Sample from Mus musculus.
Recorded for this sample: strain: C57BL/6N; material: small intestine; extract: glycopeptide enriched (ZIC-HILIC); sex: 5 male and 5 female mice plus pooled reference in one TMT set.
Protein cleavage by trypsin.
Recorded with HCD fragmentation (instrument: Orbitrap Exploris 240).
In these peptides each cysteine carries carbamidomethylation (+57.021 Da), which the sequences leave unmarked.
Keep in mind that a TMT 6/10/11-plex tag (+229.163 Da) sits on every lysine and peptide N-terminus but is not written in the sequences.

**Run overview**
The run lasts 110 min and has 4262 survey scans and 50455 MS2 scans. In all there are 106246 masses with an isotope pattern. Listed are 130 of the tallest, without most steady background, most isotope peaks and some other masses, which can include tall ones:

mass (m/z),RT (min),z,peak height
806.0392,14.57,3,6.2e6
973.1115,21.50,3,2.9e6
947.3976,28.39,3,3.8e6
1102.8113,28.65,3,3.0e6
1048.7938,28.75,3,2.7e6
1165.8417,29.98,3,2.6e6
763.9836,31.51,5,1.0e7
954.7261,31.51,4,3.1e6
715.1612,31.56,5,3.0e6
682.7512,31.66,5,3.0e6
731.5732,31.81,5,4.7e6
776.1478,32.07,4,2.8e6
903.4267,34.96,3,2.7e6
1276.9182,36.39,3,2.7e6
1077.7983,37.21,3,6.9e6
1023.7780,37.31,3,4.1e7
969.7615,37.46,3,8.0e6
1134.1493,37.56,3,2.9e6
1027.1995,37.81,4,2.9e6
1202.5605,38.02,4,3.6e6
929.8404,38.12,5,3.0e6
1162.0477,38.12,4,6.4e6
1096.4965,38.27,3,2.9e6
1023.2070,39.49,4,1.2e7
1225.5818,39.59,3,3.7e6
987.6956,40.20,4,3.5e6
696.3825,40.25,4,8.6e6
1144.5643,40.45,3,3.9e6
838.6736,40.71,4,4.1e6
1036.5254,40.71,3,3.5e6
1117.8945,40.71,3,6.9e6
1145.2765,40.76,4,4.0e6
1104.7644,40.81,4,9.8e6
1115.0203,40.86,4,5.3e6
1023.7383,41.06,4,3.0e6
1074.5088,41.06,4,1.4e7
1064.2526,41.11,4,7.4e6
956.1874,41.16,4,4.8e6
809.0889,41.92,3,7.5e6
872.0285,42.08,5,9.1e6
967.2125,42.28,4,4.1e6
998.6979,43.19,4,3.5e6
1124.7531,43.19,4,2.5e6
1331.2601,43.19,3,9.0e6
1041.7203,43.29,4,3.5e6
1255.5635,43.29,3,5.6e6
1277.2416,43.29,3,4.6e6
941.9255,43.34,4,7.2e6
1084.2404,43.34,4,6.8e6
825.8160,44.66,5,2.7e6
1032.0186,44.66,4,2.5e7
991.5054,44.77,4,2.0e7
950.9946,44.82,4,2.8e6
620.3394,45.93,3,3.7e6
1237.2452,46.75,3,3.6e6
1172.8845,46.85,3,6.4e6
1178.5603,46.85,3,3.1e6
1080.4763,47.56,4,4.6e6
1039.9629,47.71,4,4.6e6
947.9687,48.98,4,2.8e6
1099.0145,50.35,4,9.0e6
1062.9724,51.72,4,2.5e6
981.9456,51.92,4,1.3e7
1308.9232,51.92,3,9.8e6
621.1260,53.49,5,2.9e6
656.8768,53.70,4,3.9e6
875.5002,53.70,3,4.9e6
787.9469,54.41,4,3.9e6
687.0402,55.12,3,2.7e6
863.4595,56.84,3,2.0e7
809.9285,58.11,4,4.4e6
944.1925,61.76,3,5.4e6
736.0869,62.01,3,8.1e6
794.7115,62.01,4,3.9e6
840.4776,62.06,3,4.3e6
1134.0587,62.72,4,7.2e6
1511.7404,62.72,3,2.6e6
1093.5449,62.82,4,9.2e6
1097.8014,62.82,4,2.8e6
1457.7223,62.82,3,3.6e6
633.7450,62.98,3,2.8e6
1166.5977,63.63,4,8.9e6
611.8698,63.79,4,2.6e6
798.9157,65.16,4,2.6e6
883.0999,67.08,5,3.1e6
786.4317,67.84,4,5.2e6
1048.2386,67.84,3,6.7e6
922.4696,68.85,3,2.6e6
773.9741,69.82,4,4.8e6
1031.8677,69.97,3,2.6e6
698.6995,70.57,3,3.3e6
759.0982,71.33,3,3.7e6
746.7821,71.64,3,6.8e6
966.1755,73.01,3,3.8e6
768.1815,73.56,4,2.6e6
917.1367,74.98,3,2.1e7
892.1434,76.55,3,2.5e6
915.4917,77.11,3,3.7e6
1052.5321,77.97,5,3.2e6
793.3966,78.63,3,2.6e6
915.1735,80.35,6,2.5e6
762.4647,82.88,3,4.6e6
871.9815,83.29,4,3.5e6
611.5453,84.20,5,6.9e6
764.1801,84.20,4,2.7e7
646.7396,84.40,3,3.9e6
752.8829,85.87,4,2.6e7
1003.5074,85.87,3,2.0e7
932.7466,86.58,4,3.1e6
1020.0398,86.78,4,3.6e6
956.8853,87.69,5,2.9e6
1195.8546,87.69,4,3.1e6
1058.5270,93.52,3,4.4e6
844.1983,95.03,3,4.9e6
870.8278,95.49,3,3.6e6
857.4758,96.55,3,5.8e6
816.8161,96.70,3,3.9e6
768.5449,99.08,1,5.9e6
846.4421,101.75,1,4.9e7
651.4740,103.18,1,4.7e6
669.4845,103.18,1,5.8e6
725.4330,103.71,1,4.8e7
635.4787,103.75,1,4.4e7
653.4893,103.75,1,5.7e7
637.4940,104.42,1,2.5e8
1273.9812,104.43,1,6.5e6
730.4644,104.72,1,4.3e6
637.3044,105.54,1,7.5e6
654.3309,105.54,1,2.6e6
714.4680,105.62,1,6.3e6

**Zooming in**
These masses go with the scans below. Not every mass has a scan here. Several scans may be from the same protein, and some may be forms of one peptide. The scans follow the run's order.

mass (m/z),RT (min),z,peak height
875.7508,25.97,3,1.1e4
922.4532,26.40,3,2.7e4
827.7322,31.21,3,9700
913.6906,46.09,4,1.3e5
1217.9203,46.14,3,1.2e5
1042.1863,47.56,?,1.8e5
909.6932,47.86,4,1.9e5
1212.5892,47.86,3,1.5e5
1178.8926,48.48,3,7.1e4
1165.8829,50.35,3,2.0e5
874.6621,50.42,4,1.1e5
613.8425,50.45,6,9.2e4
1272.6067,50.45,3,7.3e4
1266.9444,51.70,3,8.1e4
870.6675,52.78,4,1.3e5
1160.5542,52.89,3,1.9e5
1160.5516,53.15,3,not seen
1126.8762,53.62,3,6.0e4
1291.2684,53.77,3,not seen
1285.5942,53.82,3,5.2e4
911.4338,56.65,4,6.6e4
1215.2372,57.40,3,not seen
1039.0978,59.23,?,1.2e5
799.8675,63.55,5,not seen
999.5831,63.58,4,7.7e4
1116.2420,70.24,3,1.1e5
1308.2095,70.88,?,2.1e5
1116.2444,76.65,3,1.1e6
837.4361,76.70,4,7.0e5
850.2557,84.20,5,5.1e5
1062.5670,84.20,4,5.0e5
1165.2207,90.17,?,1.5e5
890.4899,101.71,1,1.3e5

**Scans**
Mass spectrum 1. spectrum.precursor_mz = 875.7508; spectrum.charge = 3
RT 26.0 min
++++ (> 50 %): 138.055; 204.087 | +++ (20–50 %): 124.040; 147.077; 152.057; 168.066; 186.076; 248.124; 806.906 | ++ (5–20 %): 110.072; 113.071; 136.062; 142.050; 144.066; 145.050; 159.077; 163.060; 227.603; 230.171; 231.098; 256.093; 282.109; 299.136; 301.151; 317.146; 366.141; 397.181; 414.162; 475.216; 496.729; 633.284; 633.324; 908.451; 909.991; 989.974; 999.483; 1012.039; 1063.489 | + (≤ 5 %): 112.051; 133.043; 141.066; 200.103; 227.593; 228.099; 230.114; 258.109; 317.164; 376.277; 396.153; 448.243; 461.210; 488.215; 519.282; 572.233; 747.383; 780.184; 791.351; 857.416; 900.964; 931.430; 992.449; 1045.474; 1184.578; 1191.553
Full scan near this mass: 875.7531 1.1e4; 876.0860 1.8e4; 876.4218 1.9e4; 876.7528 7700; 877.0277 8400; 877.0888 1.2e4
Marked peaks: 147.077 = y1 +Q, 248.124 = y2 +T, 448.243 = b2 +AM(+15.99), 519.282 = b3 +A, 633.324 = b4 +N, 992.449 = b7 +CQA, 1063.489 = b8 +A, 1191.553 = b9 +Q, 230.114 = y2-H2O, 231.098 = y2-NH3, 301.151 = y3-H2O, 857.416 = b6-CH4SO, 1045.474 = b8-H2O, 1184.578 = b10-CH4SO, 110.072 = imm H, 133.043 = imm C(cam), 230.171 = whole tag
Matches:
1. AM(+15.99)ANCQAAQGQYVHTGSSGAAATQ	0.90
From: Fructose-bisphosphate aldolase B (Aldob, Q91Y97)

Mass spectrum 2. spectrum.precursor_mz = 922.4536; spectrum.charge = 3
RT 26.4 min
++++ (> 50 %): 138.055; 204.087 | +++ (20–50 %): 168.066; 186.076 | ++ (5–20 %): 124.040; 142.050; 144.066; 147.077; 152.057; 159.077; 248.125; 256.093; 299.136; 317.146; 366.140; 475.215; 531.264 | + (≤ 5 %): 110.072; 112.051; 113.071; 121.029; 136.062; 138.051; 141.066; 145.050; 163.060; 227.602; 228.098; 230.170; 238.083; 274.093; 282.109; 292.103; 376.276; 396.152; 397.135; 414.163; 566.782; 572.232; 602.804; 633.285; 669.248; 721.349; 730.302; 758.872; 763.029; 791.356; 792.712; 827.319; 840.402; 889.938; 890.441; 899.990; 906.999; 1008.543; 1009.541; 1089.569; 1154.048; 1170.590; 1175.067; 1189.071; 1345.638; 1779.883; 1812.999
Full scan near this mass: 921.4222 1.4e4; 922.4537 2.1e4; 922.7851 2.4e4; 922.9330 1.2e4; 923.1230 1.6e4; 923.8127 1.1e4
Marked peaks: 147.077 = y1 +Q, 248.125 = y2 +T, 531.264 = b7++, 566.782 = b8++ +A, 758.872 = b12++, 840.402 = b13++ +Y, 889.938 = b14++ +V, 110.072 = imm H, 230.170 = whole tag, 890.441 = b14++ M+1
Matches:
1. RAMANCQAAQGQYVHTGSSGAAATQ	0.85
From: Fructose-bisphosphate aldolase B (Aldob, Q91Y97)

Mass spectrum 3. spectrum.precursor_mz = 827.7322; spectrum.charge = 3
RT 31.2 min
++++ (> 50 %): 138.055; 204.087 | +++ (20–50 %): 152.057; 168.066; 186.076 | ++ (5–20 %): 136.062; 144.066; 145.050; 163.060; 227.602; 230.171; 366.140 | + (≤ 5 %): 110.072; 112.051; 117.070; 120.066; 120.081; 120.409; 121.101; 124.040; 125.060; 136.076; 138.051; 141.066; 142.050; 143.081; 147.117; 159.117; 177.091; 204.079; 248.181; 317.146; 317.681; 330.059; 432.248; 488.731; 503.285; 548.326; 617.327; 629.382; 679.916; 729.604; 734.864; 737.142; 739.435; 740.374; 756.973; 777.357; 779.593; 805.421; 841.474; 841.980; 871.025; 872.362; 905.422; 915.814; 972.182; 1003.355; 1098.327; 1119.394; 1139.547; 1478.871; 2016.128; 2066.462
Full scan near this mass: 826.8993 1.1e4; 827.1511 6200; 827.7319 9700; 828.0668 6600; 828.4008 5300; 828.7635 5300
Marked peaks: 120.066 = y1 +T, 432.248 = b2 +AM, 503.285 = b3 +A, 617.327 = b4 +N, 777.357 = b5 +C, 905.422 = b6 +Q, 110.072 = imm H, 136.076 = imm Y, 230.171 = whole tag
Matches:
1. AMANCQAAQGQYVHTGSSGAAAT	0.80
From: Fructose-bisphosphate aldolase B (Aldob, Q91Y97), if the peptide is right

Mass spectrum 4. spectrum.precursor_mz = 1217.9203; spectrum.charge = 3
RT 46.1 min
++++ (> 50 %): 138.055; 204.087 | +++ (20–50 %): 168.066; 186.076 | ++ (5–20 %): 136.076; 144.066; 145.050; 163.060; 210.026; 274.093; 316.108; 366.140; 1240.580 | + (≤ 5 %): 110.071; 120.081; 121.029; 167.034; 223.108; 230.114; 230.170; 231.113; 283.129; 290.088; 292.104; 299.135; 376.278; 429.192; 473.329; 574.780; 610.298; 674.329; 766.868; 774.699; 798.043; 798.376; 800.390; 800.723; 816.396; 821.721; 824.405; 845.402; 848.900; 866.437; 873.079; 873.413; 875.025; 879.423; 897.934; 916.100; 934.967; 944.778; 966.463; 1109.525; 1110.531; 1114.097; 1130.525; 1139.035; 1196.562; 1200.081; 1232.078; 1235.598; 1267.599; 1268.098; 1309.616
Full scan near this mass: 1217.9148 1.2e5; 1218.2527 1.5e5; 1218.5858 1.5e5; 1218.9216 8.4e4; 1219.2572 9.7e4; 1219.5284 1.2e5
Marked peaks: 283.129 = y2 +YT, 574.780 = b8++, 610.298 = b9++ +A, 674.329 = b10++ +Q, 766.868 = b12++ +GQ, 897.934 = b14++ +YV, 966.463 = b15++ +H, 1196.562 = b21++, 1232.078 = b22++ +A, 1267.599 = b23++ +A, 1309.616 = b24-NH3++, 110.071 = imm H, 120.081 = imm F, 136.076 = imm Y, 230.170 = whole tag, 1268.098 = b23++ M+1
Matches:
1. RAM(+15.99)ANCQAAQGQYVHTGSSGAAATQSLFTASYT	0.90
From: Fructose-bisphosphate aldolase B (Aldob, Q91Y97)

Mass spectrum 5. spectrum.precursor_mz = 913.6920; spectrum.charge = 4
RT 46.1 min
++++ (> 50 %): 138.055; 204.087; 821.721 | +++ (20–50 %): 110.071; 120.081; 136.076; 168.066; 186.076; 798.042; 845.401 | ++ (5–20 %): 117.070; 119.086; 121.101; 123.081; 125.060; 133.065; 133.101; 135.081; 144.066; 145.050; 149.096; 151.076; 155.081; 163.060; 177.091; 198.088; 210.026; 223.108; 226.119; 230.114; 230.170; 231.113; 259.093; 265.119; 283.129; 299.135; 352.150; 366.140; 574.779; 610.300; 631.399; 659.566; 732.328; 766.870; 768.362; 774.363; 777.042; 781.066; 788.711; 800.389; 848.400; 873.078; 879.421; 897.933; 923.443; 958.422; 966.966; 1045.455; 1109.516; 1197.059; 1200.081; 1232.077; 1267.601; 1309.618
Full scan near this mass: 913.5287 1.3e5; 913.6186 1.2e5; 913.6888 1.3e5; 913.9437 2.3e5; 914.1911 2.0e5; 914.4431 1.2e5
Same neutral mass as scan 4, in a different charge state and at about the same time. Shared peaks include scan 4's b8++, b9++, b12++, b14++, b22++, b23++ and y2.
Marked peaks: 283.129 = y2 +YT, 574.779 = b8++, 610.300 = b9++ +A, 766.870 = b12++ +QGQ, 848.400 = b13++ +Y, 897.933 = b14++ +V, 774.363 = b20+++, 798.042 = b21+++ +A, 1232.077 = b22++ +A, 821.721 = b22+++, 1267.601 = b23++ +A, 845.401 = b23+++, 265.119 = y2-H2O, 352.150 = y3-H2O, 1309.618 = b24-NH3++, 110.071 = imm H, 120.081 = imm F, 136.076 = imm Y, 230.170 = whole tag
Matches:
1. RAM(+15.99)ANCQAAQGQYVHTGSSGAAATQSLFTASYT	0.90
From: Fructose-bisphosphate aldolase B (Aldob, Q91Y97)

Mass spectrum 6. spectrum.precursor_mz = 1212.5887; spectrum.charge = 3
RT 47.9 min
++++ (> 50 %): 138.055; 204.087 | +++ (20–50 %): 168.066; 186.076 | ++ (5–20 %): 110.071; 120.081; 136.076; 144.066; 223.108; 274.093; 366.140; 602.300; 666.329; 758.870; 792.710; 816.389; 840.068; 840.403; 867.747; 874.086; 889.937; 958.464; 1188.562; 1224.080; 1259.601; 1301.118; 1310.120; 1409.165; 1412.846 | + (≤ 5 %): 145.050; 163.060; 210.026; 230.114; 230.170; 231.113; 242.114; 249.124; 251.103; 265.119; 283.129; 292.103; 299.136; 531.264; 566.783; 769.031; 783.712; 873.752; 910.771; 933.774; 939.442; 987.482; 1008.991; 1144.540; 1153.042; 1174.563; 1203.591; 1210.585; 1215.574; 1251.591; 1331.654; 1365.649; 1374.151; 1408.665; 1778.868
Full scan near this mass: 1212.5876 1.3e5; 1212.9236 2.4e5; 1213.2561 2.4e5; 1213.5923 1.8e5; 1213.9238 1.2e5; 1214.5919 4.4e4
Compared with scan 5, the neutral mass is about 15.99 Da lighter. Recurring here: that scan's y2. Shifted by that mass, divided by the ion's charge: scan 5's b8++ to 566.783, b9++ to 602.300, b12++ to 758.870, b13++ to 840.403, b14++ to 889.937.
Marked peaks: 283.129 = y2 +YT, 531.264 = b7++, 566.783 = b8++ +A, 1203.591 = b9 +A, 602.300 = b9++, 1331.654 = b10 +Q, 666.329 = b10++, 758.870 = b12++ +GQ, 840.403 = b13++ +Y, 1778.868 = b14 +V, 889.937 = b14++, 958.464 = b15++ +H, 1008.991 = b16++ +T, 1153.042 = b20++, 1188.562 = b21++ +A, 1224.080 = b22++ +A, 1259.601 = b23++ +A, 1310.120 = b24++ +T, 1374.151 = b25++ +Q, 265.119 = y2-H2O, 1144.540 = b20-NH3++, 1215.574 = b22-NH3++, 1301.118 = b24-H2O++, 1365.649 = b25-NH3++, 1408.665 = b26-H2O++, 1409.165 = b26-NH3++, 110.071 = imm H, 120.081 = imm F, 136.076 = imm Y, 230.170 = whole tag
Matches:
1. RAMANCQAAQGQYVHTGSSGAAATQSLFTASYT	0.99
From: Fructose-bisphosphate aldolase B (Aldob, Q91Y97)

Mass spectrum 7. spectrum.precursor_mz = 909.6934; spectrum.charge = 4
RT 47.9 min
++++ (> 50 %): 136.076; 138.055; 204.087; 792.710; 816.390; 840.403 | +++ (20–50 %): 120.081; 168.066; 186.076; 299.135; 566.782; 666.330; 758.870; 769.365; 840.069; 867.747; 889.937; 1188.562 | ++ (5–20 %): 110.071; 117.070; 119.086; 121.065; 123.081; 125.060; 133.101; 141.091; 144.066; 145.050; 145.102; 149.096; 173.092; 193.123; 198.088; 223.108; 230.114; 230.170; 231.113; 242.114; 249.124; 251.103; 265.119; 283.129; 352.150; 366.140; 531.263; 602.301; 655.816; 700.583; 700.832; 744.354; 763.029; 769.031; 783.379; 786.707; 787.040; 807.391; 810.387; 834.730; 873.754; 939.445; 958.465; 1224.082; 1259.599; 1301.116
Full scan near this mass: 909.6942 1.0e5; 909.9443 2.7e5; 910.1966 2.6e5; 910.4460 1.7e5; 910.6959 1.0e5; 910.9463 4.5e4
The same neutral mass as scan 6, in a different charge state and at about the same time. The peaks in common include that scan's b12++, b13++, b14++, b15++, b21++, b22++, b23++ and y2.
Marked peaks: 283.129 = y2 +YT, 531.263 = b7++, 566.782 = b8++ +A, 602.301 = b9++ +A, 666.330 = b10++ +Q, 758.870 = b12++ +GQ, 840.403 = b13++ +Y, 889.937 = b14++ +V, 958.465 = b15++ +H, 769.031 = b20+++, 1188.562 = b21++ +A, 792.710 = b21+++, 1224.082 = b22++ +A, 816.390 = b22+++, 1259.599 = b23++ +A, 840.069 = b23+++, 873.754 = b24+++ +T, 265.119 = y2-H2O, 352.150 = y3-H2O, 1301.116 = b24-H2O++, 173.092 = int. AT, 223.108 = int. SY-CO, 230.114 = int. TQ, 231.113 = int. FT-H2O, 249.124 = int. FT, 251.103 = int. SY, 110.071 = imm H, 120.081 = imm F, 136.076 = imm Y, 230.170 = whole tag, 769.365 = b20+++ M+1
Matches:
1. RAMANCQAAQGQYVHTGSSGAAATQSLFTASYT	0.90
From: Fructose-bisphosphate aldolase B (Aldob, Q91Y97)

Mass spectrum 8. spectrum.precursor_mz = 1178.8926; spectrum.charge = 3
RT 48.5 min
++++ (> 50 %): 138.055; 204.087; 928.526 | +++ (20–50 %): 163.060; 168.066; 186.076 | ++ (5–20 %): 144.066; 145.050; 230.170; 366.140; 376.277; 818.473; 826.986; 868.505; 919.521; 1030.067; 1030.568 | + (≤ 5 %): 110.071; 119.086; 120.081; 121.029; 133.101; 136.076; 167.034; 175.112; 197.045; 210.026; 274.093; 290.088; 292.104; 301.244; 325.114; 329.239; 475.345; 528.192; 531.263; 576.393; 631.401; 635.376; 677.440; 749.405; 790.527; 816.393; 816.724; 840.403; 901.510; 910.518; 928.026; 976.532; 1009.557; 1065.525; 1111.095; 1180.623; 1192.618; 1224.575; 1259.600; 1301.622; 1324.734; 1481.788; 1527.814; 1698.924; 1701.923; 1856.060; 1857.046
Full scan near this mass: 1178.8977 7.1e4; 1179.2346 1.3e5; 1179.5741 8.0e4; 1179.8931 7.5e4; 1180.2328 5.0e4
Relative to scan 6, the neutral mass is about 101.09 Da lighter. The peaks in common include scan 6's b7++, b13++ and b23++.
Marked peaks: 1301.622 = y26++, 531.263 = b7++, 840.403 = b13++, 1259.600 = b23++, 110.071 = imm H, 120.081 = imm F, 136.076 = imm Y, 230.170 = whole tag
Matches:
1. RAMANCQAAQGQYVHTGSSGAAATQSLFTASY	0.60
From: Fructose-bisphosphate aldolase B (Aldob, Q91Y97), if the peptide is right

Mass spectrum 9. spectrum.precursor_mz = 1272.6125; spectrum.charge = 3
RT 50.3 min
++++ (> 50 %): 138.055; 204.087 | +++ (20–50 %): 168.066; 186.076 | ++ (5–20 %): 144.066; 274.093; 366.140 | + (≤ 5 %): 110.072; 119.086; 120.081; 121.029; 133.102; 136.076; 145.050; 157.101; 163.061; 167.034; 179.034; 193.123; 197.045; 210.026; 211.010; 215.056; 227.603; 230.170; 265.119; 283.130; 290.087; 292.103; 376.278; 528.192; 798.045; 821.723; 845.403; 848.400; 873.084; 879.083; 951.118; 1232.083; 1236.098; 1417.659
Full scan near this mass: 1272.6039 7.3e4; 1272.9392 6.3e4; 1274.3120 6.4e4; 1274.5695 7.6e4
Marked peaks: 283.130 = y2 +TY, 848.400 = b13++, 1232.083 = b22++, 265.119 = y2-H2O, 110.072 = imm H, 120.081 = imm F, 136.076 = imm Y, 230.170 = whole tag
Matches:
1. RAM(+15.99)ANCQAAQGQYVHTGSSGAAATQSLFTASYTY picked at isotope +1	0.60
From: Fructose-bisphosphate aldolase B (Aldob, Q91Y97), if the peptide is right

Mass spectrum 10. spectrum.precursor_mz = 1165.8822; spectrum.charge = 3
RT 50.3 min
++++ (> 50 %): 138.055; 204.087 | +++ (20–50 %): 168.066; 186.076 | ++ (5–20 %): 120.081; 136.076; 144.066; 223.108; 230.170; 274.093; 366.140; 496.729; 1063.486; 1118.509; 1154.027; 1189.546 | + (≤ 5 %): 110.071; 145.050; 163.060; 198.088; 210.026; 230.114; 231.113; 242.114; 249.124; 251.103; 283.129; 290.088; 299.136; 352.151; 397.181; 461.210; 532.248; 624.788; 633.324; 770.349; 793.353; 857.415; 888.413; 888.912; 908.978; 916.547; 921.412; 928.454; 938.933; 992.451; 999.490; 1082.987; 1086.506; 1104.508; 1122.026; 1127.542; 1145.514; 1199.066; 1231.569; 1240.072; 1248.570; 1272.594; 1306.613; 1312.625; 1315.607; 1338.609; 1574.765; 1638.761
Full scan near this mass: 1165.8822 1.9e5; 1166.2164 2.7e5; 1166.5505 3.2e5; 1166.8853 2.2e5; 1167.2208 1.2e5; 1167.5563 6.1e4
Against scan 5, this peptide measures about 156.11 Da lighter. Recurring here: that scan's y2. Shifted by that mass, divided by the ion's charge: that scan's b22++ to 1154.027 (b21++ here), b23++ to 1189.546 (b22++ here).
Marked peaks: 283.129 = y2 +YT, 633.324 = b4, 793.353 = b5 +C, 921.412 = b6 +Q, 992.451 = b7 +A, 1063.486 = b8 +A, 1248.570 = b10 +QG, 1638.761 = b13 +QYV, 888.413 = b14++ +H, 938.933 = b15++ +T, 1082.987 = b19++, 1118.509 = b20++ +A, 1154.027 = b21++ +A, 1189.546 = b22++ +A, 1240.072 = b23++ +T, 352.151 = y3-H2O, 857.415 = b6-CH4SO, 928.454 = b7-CH4SO, 999.490 = b8-CH4SO, 1127.542 = b9-CH4SO, 1312.625 = b11-CH4SO, 1574.765 = b13-CH4SO, 1145.514 = b21-NH3++, 1338.609 = b25-H2O++, 110.071 = imm H, 120.081 = imm F, 136.076 = imm Y, 230.170 = whole tag, 888.912 = b14++ M+1
Matches:
1. AM(+15.99)ANCQAAQGQYVHTGSSGAAATQSLFTASYT	0.90
From: Fructose-bisphosphate aldolase B (Aldob, Q91Y97)

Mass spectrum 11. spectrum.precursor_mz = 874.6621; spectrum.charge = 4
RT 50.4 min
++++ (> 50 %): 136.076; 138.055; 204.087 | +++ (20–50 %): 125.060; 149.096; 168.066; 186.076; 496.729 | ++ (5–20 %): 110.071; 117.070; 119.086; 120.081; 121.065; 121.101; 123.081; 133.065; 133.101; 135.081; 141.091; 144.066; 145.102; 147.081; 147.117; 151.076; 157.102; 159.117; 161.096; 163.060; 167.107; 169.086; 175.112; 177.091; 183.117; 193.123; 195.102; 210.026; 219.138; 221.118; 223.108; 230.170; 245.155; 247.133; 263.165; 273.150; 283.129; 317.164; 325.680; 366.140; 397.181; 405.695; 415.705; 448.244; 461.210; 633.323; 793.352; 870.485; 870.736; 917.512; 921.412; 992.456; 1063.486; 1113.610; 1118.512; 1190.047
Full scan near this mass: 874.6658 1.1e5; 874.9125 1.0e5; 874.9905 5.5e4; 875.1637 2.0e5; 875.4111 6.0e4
The same neutral mass as scan 10, at another charge and at about the same time. The peaks in common include scan 10's b4, b5, b6, b7, b8, b20++ and y2.
Marked peaks: 283.129 = y2 +YT, 448.244 = b2 +AM(+15.99), 633.323 = b4 +AN, 793.352 = b5 +C, 921.412 = b6 +Q, 992.456 = b7 +A, 1063.486 = b8 +A, 1118.512 = b20++, 110.071 = imm H, 120.081 = imm F, 136.076 = imm Y, 230.170 = whole tag
Matches:
1. AM(+15.99)ANCQAAQGQYVHTGSSGAAATQSLFTASYT	0.90
From: Fructose-bisphosphate aldolase B (Aldob, Q91Y97)

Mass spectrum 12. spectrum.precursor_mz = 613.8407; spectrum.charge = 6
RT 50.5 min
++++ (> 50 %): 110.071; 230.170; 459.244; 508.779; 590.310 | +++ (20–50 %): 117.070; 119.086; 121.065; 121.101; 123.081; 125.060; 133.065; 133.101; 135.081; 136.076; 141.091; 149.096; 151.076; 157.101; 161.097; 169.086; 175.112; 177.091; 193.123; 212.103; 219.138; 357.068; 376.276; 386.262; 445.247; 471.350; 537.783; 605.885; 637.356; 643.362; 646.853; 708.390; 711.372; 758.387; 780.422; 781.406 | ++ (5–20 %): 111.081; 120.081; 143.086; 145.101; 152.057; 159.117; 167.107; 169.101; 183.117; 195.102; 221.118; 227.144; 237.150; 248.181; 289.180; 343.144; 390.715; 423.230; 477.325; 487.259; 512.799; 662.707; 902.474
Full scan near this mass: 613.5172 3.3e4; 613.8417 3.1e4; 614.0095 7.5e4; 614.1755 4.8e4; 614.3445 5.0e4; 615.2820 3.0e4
Marked peaks: 376.276 = y1 +K, 477.325 = y2 +T, 637.356 = y3 +C, 708.390 = y4 +A, 423.230 = y5++ +H, 902.474 = y6 +G, 487.259 = y7++ +A, 537.783 = y8++ +T, 758.387 = y12++, 662.707 = y14+++ +LK, 643.362 = b4, 780.422 = b5 +H, 390.715 = b5++, 459.244 = b6++ +H, 508.779 = b7++ +V, 590.310 = b8++ +Y, 646.853 = b9++ +L, 711.372 = b10++ +E, 781.406 = b12-H2O++, 212.103 = int. PN, 343.144 = int. PNM, 471.350 = int. LK, 110.071 = imm H, 136.076 = imm Y, 230.170 = whole tag
Matches:
1. ALNDHHVYLEGTLLKPNMVTAGHACTK	0.99
From: Fructose-bisphosphate aldolase B (Aldob, Q91Y97)

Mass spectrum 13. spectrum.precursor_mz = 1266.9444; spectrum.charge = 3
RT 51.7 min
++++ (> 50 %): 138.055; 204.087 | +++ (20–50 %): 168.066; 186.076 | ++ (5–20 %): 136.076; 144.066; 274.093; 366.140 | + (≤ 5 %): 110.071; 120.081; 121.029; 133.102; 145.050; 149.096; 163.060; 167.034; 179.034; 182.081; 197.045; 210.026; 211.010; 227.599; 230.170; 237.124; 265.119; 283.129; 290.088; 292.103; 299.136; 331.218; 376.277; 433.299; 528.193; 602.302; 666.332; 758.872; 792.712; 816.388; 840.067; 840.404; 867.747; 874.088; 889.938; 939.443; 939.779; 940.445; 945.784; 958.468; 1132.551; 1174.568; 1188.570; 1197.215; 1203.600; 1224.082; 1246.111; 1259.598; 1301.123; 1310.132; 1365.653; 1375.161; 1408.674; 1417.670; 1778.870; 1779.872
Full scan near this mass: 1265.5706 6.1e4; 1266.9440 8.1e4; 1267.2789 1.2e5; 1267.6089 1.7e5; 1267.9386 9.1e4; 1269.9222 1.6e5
Relative to scan 7, this peptide measures about 163.07 Da heavier. Recurring here: scan 7's b10++, b12++, b13++, b14++, b15++, b21++, b22++ and b23++.
Marked peaks: 182.081 = y1 +Y, 283.129 = y2 +T, 1132.551 = b8, 1203.600 = b9 +A, 602.302 = b9++, 666.332 = b10++ +Q, 758.872 = b12++ +GQ, 840.404 = b13++ +Y, 1778.870 = b14 +V, 889.938 = b14++, 958.468 = b15++ +H, 1188.570 = b21++, 1224.082 = b22++ +A, 1259.598 = b23++ +A, 1310.132 = b24++ +T, 1417.670 = b26++ +QS, 265.119 = y2-H2O, 1301.123 = b24-H2O++, 1365.653 = b25-NH3++, 1408.674 = b26-H2O++, 110.071 = imm H, 120.081 = imm F, 136.076 = imm Y, 230.170 = whole tag, 1779.872 = b14 M+1
Matches:
1. RAMANCQAAQGQYVHTGSSGAAATQSLFTASYTY	0.90
From: Fructose-bisphosphate aldolase B (Aldob, Q91Y97)

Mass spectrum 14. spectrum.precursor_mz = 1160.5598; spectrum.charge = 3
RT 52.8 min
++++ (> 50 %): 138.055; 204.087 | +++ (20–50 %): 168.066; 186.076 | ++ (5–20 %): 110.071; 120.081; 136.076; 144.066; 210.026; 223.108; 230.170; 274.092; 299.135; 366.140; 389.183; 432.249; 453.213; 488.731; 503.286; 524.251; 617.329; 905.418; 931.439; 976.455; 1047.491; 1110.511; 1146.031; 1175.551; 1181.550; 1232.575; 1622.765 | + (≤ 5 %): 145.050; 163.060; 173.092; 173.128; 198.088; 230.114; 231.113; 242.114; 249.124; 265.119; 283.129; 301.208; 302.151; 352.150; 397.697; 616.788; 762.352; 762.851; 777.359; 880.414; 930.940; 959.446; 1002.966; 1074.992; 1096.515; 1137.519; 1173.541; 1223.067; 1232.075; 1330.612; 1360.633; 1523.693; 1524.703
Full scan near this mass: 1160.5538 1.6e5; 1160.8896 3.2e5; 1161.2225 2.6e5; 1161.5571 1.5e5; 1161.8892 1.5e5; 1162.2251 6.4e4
Against scan 10, this peptide measures about 15.97 Da lighter. Shared peaks include that scan's y2. Shifted by that mass, divided by the ion's charge: scan 10's b10 to 1232.575, b13 to 1622.765, b14++ to 880.414, b15++ to 930.940, b19++ to 1074.992.
Marked peaks: 283.129 = y2 +YT, 1524.703 = y30++, 301.208 = b1 +A, 432.249 = b2 +M, 503.286 = b3 +A, 617.329 = b4 +N, 777.359 = b5 +C, 905.418 = b6 +Q, 976.455 = b7 +A, 1047.491 = b8 +A, 1175.551 = b9 +Q, 1232.575 = b10 +G, 1360.633 = b11 +Q, 1523.693 = b12 +Y, 1622.765 = b13 +V, 880.414 = b14++ +H, 930.940 = b15++ +T, 959.446 = b16++ +G, 1002.966 = b17++ +S, 1074.992 = b19++ +SG, 1110.511 = b20++ +A, 1146.031 = b21++ +A, 1181.550 = b22++ +A, 1232.075 = b23++ +T, 265.119 = y2-H2O, 352.150 = y3-H2O, 1137.519 = b21-NH3++, 1223.067 = b23-H2O++, 1330.612 = b25-H2O++, 110.071 = imm H, 120.081 = imm F, 136.076 = imm Y, 230.170 = whole tag, 931.439 = b15++ M+1
Matches:
1. AMANCQAAQGQYVHTGSSGAAATQSLFTASYT	0.99
From: Fructose-bisphosphate aldolase B (Aldob, Q91Y97)

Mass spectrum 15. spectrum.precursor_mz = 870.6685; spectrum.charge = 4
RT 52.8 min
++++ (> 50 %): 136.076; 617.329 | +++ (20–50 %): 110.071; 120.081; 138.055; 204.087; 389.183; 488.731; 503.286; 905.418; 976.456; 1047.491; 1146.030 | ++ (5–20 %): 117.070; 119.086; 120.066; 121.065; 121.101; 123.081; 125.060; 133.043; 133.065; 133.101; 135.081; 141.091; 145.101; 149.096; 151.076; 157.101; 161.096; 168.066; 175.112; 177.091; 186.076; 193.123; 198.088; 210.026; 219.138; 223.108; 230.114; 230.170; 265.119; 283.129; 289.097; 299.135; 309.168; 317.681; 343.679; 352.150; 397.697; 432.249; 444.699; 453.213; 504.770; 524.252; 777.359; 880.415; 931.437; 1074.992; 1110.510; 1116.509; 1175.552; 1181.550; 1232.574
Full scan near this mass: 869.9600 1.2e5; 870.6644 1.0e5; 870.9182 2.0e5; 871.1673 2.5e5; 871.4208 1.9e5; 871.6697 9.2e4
The same neutral mass as scan 14, at another charge and at about the same time. Shared peaks include scan 14's b9, b10, b14++, b19++, b20++, b21++, b22++ and y2.
Marked peaks: 120.066 = y1 +T, 283.129 = y2 +Y, 432.249 = b2 +AM, 503.286 = b3 +A, 617.329 = b4 +N, 777.359 = b5 +C, 905.418 = b6 +Q, 976.456 = b7 +A, 1047.491 = b8 +A, 1175.552 = b9 +Q, 1232.574 = b10 +G, 880.415 = b14++, 1074.992 = b19++, 1110.510 = b20++ +A, 1146.030 = b21++ +A, 1181.550 = b22++ +A, 265.119 = y2-H2O, 352.150 = y3-H2O, 230.114 = int. TQ, 289.097 = int. CQ, 110.071 = imm H, 120.081 = imm F, 133.043 = imm C(cam), 136.076 = imm Y, 230.170 = whole tag
Matches:
1. AMANCQAAQGQYVHTGSSGAAATQSLFTASYT	0.99
From: Fructose-bisphosphate aldolase B (Aldob, Q91Y97)

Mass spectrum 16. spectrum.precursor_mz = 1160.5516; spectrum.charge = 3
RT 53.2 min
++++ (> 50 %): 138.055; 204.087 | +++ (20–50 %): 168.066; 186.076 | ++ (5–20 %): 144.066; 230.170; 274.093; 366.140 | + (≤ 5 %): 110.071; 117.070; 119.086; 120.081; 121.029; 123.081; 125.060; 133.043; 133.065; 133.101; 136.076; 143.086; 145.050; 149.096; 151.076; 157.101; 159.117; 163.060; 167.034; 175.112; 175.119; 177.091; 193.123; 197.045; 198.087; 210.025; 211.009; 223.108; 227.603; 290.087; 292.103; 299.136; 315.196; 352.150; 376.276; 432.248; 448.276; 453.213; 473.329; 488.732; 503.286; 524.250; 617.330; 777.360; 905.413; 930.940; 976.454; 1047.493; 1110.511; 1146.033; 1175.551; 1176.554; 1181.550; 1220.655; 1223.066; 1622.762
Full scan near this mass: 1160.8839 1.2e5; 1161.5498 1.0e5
Same neutral mass as scan 15, at another charge and at about the same time. Recurring here: that scan's b5, b6, b7, b8, b9, b20++, b21++ and b22++.
Marked peaks: 432.248 = b2 +AM, 503.286 = b3 +A, 617.330 = b4 +N, 777.360 = b5 +C, 905.413 = b6 +Q, 976.454 = b7 +A, 1047.493 = b8 +A, 1175.551 = b9 +Q, 1622.762 = b13, 930.940 = b15++ +HT, 1110.511 = b20++, 1146.033 = b21++ +A, 1181.550 = b22++ +A, 352.150 = y3-H2O, 1223.066 = b23-H2O++, 110.071 = imm H, 120.081 = imm F, 133.043 = imm C(cam), 136.076 = imm Y, 230.170 = whole tag, 1176.554 = b9 M+1
Matches:
1. AMANCQAAQGQYVHTGSSGAAATQSLFTASYT	0.90
From: Fructose-bisphosphate aldolase B (Aldob, Q91Y97)

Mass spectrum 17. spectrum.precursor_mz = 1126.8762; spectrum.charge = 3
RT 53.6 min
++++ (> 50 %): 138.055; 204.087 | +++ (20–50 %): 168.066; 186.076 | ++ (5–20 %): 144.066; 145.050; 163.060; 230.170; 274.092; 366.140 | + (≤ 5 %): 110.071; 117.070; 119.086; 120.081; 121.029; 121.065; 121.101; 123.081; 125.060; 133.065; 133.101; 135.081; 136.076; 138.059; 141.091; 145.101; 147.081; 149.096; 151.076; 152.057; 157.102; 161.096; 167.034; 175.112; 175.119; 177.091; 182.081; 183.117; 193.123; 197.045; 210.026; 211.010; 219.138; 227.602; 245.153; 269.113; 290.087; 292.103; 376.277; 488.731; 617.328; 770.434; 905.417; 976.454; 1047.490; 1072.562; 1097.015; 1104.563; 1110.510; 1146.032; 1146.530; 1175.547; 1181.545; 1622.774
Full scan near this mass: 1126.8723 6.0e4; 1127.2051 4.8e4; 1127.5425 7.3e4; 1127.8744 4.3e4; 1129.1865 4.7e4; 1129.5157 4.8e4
Compared with scan 16, the neutral mass is about 101.03 Da lighter. Shared peaks include scan 16's b6, b7, b8, b9, b13, b20++, b21++ and b22++.
Marked peaks: 182.081 = y1 +Y, 269.113 = y2 +S, 617.328 = b4, 905.417 = b6 +CQ, 976.454 = b7 +A, 1047.490 = b8 +A, 1175.547 = b9 +Q, 1622.774 = b13, 1110.510 = b20++, 1146.032 = b21++ +A, 1181.545 = b22++ +A, 110.071 = imm H, 120.081 = imm F, 136.076 = imm Y, 230.170 = whole tag, 1146.530 = b21++ M+1
Matches:
1. AMANCQAAQGQYVHTGSSGAAATQSLFTASY	0.90
From: Fructose-bisphosphate aldolase B (Aldob, Q91Y97)

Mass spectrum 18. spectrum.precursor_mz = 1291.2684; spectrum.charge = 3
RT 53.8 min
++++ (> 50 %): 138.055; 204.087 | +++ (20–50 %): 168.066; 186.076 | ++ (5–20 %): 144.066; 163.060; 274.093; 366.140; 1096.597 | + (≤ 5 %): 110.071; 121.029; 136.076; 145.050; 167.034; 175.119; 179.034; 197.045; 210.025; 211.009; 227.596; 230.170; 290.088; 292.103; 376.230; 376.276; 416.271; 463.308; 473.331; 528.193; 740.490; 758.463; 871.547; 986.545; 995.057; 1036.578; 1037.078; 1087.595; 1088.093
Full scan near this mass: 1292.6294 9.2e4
Marked peaks: 376.276 = y1 +K, 463.308 = y2 +S, 416.271 = b2 +VS, 758.463 = b6, 871.547 = b7 +L, 138.055 = ox HexNAc fragment, 144.066 = ox HexNAc fragment, 168.066 = ox HexNAc-2H2O, 186.076 = ox HexNAc-H2O, 204.087 = ox HexNAc, 274.093 = ox NeuAc-H2O, 292.103 = ox NeuAc, 366.140 = ox HexHexNAc, 528.193 = ox Hex2HexNAc, 995.057 = Y0++, 1096.597 = Y1++, 136.076 = imm Y, 230.170 = whole tag
Matches:
1. VSLGTALSYYNQSK carrying about 1882 Da of N-glycan of unsettled composition, taking the precursor as the M+1 isotope peak	0.90
From: Histocompatibility 2, Q region locus 2 (H2-Q2, Q4KN81)

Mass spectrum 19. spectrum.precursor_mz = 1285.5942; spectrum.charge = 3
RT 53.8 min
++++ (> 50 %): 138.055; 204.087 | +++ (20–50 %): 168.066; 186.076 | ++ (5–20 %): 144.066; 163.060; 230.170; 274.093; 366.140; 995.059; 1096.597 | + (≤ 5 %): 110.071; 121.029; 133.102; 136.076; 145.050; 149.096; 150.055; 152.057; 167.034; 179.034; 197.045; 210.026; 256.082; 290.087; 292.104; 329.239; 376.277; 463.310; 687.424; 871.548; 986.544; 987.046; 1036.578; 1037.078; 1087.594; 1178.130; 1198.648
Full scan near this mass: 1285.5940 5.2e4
Marked peaks: 376.277 = y1 +K, 463.310 = y2 +S, 329.239 = b1 +V, 687.424 = b5, 871.548 = b7 +AL, 138.055 = ox HexNAc fragment, 144.066 = ox HexNAc fragment, 168.066 = ox HexNAc-2H2O, 186.076 = ox HexNAc-H2O, 204.087 = ox HexNAc, 366.140 = ox HexHexNAc, 995.059 = Y0++, 1096.597 = Y1++, 136.076 = imm Y, 230.170 = whole tag
Matches:
1. VSLGTALSYYNQSK, glycosylated (about 1865 Da of glycan, composition uncertain), taking the precursor as the M+1 isotope peak	0.90
From: Histocompatibility 2, Q region locus 2 (H2-Q2, Q4KN81)

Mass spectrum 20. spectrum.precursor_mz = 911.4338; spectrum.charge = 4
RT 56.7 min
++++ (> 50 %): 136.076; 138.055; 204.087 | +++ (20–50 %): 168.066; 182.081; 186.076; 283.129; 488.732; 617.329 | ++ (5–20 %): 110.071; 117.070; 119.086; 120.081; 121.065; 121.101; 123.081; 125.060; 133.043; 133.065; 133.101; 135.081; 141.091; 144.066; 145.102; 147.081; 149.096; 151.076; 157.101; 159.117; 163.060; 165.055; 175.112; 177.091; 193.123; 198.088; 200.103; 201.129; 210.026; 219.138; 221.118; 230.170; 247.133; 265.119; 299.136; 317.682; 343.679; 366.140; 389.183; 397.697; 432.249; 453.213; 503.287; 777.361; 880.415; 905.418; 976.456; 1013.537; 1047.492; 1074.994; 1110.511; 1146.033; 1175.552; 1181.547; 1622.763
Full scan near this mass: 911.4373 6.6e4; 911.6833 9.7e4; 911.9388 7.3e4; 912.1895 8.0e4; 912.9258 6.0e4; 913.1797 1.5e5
Compared with scan 13, the neutral mass is about 156.11 Da lighter. Shared peaks include that scan's y1 and y2. Moved by the same mass, divided by the ion's charge: that scan's b8 to 976.456 (b7 here), b9 to 1047.492 (b8 here), b14 to 1622.763 (b13 here), b15++ to 880.415 (b14++ here), b21++ to 1110.511 (b20++ here).
Marked peaks: 182.081 = y1 +Y, 283.129 = y2 +T, 432.249 = b2 +AM, 503.287 = b3 +A, 617.329 = b4 +N, 777.361 = b5 +C, 905.418 = b6 +Q, 976.456 = b7 +A, 1047.492 = b8 +A, 1175.552 = b9 +Q, 1622.763 = b13, 880.415 = b14++ +H, 1074.994 = b19++, 1110.511 = b20++ +A, 1146.033 = b21++ +A, 1181.547 = b22++ +A, 265.119 = y2-H2O, 200.103 = int. GAA, 110.071 = imm H, 120.081 = imm F, 133.043 = imm C(cam), 136.076 = imm Y, 230.170 = whole tag
Matches:
1. AMANCQAAQGQYVHTGSSGAAATQSLFTASYTY	0.99
From: Fructose-bisphosphate aldolase B (Aldob, Q91Y97)

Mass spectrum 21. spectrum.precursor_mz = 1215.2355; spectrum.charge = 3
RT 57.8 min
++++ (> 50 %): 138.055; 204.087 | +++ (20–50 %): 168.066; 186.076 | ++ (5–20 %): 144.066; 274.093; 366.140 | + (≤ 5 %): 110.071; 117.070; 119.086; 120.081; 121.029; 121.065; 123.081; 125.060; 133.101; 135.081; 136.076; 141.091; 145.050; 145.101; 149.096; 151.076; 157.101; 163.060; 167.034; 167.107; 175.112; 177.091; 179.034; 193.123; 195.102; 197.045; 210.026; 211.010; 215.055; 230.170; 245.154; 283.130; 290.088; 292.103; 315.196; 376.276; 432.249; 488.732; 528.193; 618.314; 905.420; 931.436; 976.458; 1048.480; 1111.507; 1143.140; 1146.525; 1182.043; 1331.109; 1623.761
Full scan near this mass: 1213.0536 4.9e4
Marked peaks: 283.130 = y2 +TY, 432.249 = b2 +AM, 905.420 = b6, 976.458 = b7 +A, 1623.761 = b13, 931.436 = b15++ +HT, 1146.525 = b21++, 1182.043 = b22++ +A, 1331.109 = b25-H2O++, 110.071 = imm H, 120.081 = imm F, 136.076 = imm Y, 230.170 = whole tag
Matches:
1. AMANCQAAQ(+0.98)GQYVHTGSSGAAATQSLFTASYTY	0.35
2. AMANCQAAQGQ(+0.98)YVHTGSSGAAATQSLFTASYTY	0.30
3. AMAN(+0.98)CQAAQGQYVHTGSSGAAATQSLFTASYTY	0.05
Too few site-determining ions to place the modification firmly.
From: Fructose-bisphosphate aldolase B (Aldob, Q91Y97), if the peptide is right

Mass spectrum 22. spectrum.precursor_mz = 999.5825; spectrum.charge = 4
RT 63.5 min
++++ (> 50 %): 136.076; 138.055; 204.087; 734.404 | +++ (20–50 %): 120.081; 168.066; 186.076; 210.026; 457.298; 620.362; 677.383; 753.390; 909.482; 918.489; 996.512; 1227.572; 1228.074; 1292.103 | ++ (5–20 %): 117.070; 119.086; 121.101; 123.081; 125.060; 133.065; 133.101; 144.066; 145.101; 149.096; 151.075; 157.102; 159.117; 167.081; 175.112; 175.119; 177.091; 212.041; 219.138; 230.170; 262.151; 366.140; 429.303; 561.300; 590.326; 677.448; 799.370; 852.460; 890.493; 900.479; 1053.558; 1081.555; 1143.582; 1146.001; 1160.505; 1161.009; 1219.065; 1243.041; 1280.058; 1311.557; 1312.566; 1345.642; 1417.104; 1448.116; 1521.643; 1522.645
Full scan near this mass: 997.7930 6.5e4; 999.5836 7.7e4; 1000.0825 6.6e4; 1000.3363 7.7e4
Marked peaks: 175.119 = y1 +R, 561.300 = y5, 677.448 = b9++, 230.170 = whole tag
Matches:
1. GIVVGIKLDQGGAPLAGTNKETTIQGLDGLSER	0.60
From: Fructose-bisphosphate aldolase B (Aldob, Q91Y97), if the peptide is right

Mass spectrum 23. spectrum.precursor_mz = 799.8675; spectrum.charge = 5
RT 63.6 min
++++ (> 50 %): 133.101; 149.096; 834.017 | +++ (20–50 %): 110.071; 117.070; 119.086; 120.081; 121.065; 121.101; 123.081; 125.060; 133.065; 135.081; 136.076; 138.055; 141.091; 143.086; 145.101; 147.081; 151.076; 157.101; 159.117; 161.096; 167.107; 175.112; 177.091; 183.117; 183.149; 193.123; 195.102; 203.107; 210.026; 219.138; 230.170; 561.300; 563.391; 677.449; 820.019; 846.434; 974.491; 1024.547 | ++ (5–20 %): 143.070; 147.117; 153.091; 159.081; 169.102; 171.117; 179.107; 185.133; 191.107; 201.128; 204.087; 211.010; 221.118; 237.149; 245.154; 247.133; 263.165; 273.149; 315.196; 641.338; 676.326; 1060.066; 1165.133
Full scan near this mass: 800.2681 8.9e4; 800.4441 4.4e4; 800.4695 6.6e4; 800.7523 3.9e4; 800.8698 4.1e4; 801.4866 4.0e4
Marked peaks: 561.300 = y5, 676.326 = y6 +D, 846.434 = y8 +GL, 974.491 = y9 +Q, 1024.547 = y17++, 1060.066 = y18++ +A, 1165.133 = y20++ +PL, 563.391 = b7++, 677.449 = b9++ +LD, 834.017 = b13++, 230.170 = whole tag
Matches:
1. GIVVGIKLDQGGAPLAGTNKETTIQGLDGLSER	0.90
From: Fructose-bisphosphate aldolase B (Aldob, Q91Y97)

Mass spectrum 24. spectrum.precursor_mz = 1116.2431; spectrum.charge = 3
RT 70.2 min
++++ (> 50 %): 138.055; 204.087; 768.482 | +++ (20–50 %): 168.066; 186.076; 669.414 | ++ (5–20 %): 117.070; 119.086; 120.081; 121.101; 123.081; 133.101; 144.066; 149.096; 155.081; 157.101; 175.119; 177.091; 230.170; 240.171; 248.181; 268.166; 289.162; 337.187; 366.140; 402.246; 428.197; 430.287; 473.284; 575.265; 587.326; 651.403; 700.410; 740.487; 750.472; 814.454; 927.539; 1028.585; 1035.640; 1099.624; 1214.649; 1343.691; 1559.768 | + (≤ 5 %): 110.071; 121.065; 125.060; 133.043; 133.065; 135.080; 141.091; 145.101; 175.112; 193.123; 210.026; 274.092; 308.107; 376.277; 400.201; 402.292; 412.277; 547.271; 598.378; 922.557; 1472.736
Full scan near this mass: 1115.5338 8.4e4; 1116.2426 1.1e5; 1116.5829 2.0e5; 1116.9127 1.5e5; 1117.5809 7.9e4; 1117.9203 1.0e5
Marked peaks: 175.119 = y1 +R, 289.162 = y2 +N, 402.246 = y3 +I, 473.284 = y4 +A, 587.326 = y5 +N, 700.410 = y6 +L, 814.454 = y7 +N, 927.539 = y8 +L, 1028.585 = y9 +T, 1099.624 = y10 +A, 1214.649 = y11 +D, 1343.691 = y12 +E, 1472.736 = y13 +E, 1559.768 = y14 +S, 430.287 = b2 +TV, 598.378 = b4 +PA, 669.414 = b5 +A, 768.482 = b6 +V, 922.557 = b8 +PG, 1035.640 = b9 +I, 412.277 = b2-H2O, 651.403 = b5-H2O, 750.472 = b6-H2O, 402.292 = a2, 740.487 = a6, 155.081 = int. PG, 268.166 = int. VPA, 308.107 = int. CF, 428.197 = int. PGIC, 575.265 = int. PGICF, 120.081 = imm F, 133.043 = imm C(cam), 230.170 = whole tag
Matches:
1. TVPAAVPGICFLSGGMSEEDATLNLNAINR	0.99
From: Fructose-bisphosphate aldolase B (Aldob, Q91Y97)

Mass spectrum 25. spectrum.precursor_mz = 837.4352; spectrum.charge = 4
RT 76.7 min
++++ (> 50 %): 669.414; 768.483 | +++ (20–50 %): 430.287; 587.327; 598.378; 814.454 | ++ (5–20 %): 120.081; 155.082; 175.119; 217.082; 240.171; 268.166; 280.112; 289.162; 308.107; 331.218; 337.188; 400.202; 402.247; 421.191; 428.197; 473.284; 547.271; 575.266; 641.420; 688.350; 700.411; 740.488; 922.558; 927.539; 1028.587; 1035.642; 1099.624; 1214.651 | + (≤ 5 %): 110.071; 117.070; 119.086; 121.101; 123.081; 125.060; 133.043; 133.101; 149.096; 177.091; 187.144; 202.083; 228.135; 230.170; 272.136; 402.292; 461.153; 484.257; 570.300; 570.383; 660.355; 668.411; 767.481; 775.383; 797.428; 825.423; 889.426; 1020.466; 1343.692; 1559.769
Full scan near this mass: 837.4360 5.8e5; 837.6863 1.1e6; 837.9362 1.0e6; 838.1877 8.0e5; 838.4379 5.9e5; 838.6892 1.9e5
Same neutral mass as scan 24, at another charge, but 6 min later. The peaks in common include that scan's y6, y7, y8, y9, y10, y11, y12 and y14.
Marked peaks: 175.119 = y1 +R, 289.162 = y2 +N, 402.247 = y3 +I, 473.284 = y4 +A, 587.327 = y5 +N, 700.411 = y6 +L, 814.454 = y7 +N, 927.539 = y8 +L, 1028.587 = y9 +T, 1099.624 = y10 +A, 1214.651 = y11 +D, 1343.692 = y12 +E, 1559.769 = y14 +SE, 331.218 = b1 +T, 430.287 = b2 +V, 598.378 = b4 +PA, 669.414 = b5 +A, 768.483 = b6 +V, 922.558 = b8 +PG, 1035.642 = b9 +I, 272.136 = y2-NH3, 570.300 = y5-NH3, 797.428 = y7-NH3, 402.292 = a2, 570.383 = a4, 641.420 = a5, 740.488 = a6, 155.082 = int. PG, 202.083 = int. SGG, 217.082 = int. SE, 228.135 = int. LN, 268.166 = int. VPA, 280.112 = int. CF-CO, 308.107 = int. CF, 421.191 = int. ICF, 428.197 = int. PGIC, 461.153 = int. SEED, 575.266 = int. PGICF, 688.350 = int. PGICFL, 120.081 = imm F, 133.043 = imm C(cam), 230.170 = whole tag
Matches:
1. TVPAAVPGICFLSGGMSEEDATLNLNAINR	0.99
From: Fructose-bisphosphate aldolase B (Aldob, Q91Y97)

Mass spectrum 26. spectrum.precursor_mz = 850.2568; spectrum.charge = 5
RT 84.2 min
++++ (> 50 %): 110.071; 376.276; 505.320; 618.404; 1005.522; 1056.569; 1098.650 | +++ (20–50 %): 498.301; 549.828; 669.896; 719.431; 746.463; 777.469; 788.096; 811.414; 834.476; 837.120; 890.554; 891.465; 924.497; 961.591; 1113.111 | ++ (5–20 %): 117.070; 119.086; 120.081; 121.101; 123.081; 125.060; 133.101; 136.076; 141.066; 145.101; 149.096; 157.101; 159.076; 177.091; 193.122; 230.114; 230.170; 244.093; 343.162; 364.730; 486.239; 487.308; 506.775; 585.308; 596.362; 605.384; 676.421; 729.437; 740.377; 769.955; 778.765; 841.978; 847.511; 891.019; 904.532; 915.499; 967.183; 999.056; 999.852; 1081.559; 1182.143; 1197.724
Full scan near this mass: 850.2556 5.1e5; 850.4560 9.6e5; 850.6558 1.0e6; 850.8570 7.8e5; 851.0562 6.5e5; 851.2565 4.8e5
Marked peaks: 376.276 = y1 +K, 505.320 = y2 +E, 618.404 = y3 +L, 746.463 = y4 +Q, 847.511 = y5 +T, 904.532 = y6 +G, 498.301 = b5++, 596.362 = b7++ +PV, 669.896 = b8++ +F, 719.431 = b9++ +V, 769.955 = b10++ +T, 834.476 = b11++ +E, 891.019 = b12++ +I, 999.056 = b14++ +TD, 1056.569 = b15++ +D, 1113.111 = b16++ +L, 788.096 = b17+++ +H, 837.120 = b18+++ +F, 924.497 = b20+++ +YV, 967.183 = b21+++ +Q, 1005.522 = b22+++ +D, 1081.559 = b24+++ +VE, 487.308 = y2-H2O, 729.437 = y4-NH3, 364.730 = y4-H2O++, 141.066 = int. AS-H2O, 159.076 = int. AS, 230.114 = int. TQ, 244.093 = int. QD, 343.162 = int. VQD, 110.071 = imm H, 120.081 = imm F, 136.076 = imm Y, 230.170 = whole tag
Matches:
1. SASYKPVFVTEITDDLHFYVQDVETGTQLEK	0.99
From: Staphylococcal nuclease domain-containing protein 1 (Snd1, Q78PY7)

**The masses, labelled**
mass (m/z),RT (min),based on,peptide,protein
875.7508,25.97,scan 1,AM(+15.99)ANCQAAQGQYVHTGSSGAAATQ,Aldob
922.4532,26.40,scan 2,RAMANCQAAQGQYVHTGSSGAAATQ,Aldob
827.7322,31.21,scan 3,AMANCQAAQGQYVHTGSSGAAAT (uncertain),"Aldob, if the peptide is right"
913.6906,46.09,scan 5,RAM(+15.99)ANCQAAQGQYVHTGSSGAAATQSLFTASYT,Aldob
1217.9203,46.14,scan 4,RAM(+15.99)ANCQAAQGQYVHTGSSGAAATQSLFTASYT,Aldob
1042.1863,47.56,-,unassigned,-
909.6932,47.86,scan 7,RAMANCQAAQGQYVHTGSSGAAATQSLFTASYT,Aldob
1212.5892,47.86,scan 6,RAMANCQAAQGQYVHTGSSGAAATQSLFTASYT,Aldob
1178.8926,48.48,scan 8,RAMANCQAAQGQYVHTGSSGAAATQSLFTASY (uncertain),"Aldob, if the peptide is right"
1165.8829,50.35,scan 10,AM(+15.99)ANCQAAQGQYVHTGSSGAAATQSLFTASYT,Aldob
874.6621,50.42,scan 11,AM(+15.99)ANCQAAQGQYVHTGSSGAAATQSLFTASYT,Aldob
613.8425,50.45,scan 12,ALNDHHVYLEGTLLKPNMVTAGHACTK,Aldob
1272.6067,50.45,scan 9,RAM(+15.99)ANCQAAQGQYVHTGSSGAAATQSLFTASYTY picked at isotope +1 (uncertain),"Aldob, if the peptide is right"
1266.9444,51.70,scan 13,RAMANCQAAQGQYVHTGSSGAAATQSLFTASYTY,Aldob
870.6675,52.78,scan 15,AMANCQAAQGQYVHTGSSGAAATQSLFTASYT,Aldob
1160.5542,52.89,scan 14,AMANCQAAQGQYVHTGSSGAAATQSLFTASYT,Aldob
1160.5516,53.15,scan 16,AMANCQAAQGQYVHTGSSGAAATQSLFTASYT,Aldob
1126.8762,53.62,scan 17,AMANCQAAQGQYVHTGSSGAAATQSLFTASY,Aldob
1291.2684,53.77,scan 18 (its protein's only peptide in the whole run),"VSLGTALSYYNQSK plus an N-glycan near 1882 Da; its composition is open, taking the precursor as the M+1 isotope peak",H2-Q2 (rests on one peptide)
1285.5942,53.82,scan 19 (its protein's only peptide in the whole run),"VSLGTALSYYNQSK carrying about 1865 Da of N-glycan of unsettled composition, taking the precursor as the M+1 isotope peak",H2-Q2 (rests on one peptide)
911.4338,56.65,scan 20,AMANCQAAQGQYVHTGSSGAAATQSLFTASYTY,Aldob
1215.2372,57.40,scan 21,AMANCQAAQ(+0.98)GQYVHTGSSGAAATQSLFTASYTY (only a guess),"Aldob, if the peptide is right"
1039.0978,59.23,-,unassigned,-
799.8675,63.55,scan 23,GIVVGIKLDQGGAPLAGTNKETTIQGLDGLSER,Aldob
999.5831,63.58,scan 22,GIVVGIKLDQGGAPLAGTNKETTIQGLDGLSER (uncertain),"Aldob, if the peptide is right"
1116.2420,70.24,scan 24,TVPAAVPGICFLSGGMSEEDATLNLNAINR,Aldob
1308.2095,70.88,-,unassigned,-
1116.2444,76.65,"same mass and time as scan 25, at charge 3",TVPAAVPGICFLSGGMSEEDATLNLNAINR,Aldob
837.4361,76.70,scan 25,TVPAAVPGICFLSGGMSEEDATLNLNAINR,Aldob
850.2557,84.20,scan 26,SASYKPVFVTEITDDLHFYVQDVETGTQLEK,Snd1
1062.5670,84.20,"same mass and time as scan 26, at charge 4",SASYKPVFVTEITDDLHFYVQDVETGTQLEK,Snd1
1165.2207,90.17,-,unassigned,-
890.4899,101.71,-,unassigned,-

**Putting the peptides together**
- Scans 1, 2, 4, 5, 6, 7, 10, 11, 12, 13, 14, 15, 16, 17, 20, 23, 24 and 25: 10 peptides of Fructose-bisphosphate aldolase B (Aldob, Q91Y97). These scans cover residues 102-134, 216-242, 260-289 and 331-364 of its 364 residues. Scans 3, 8, 9, 21 and 22 may belong here too.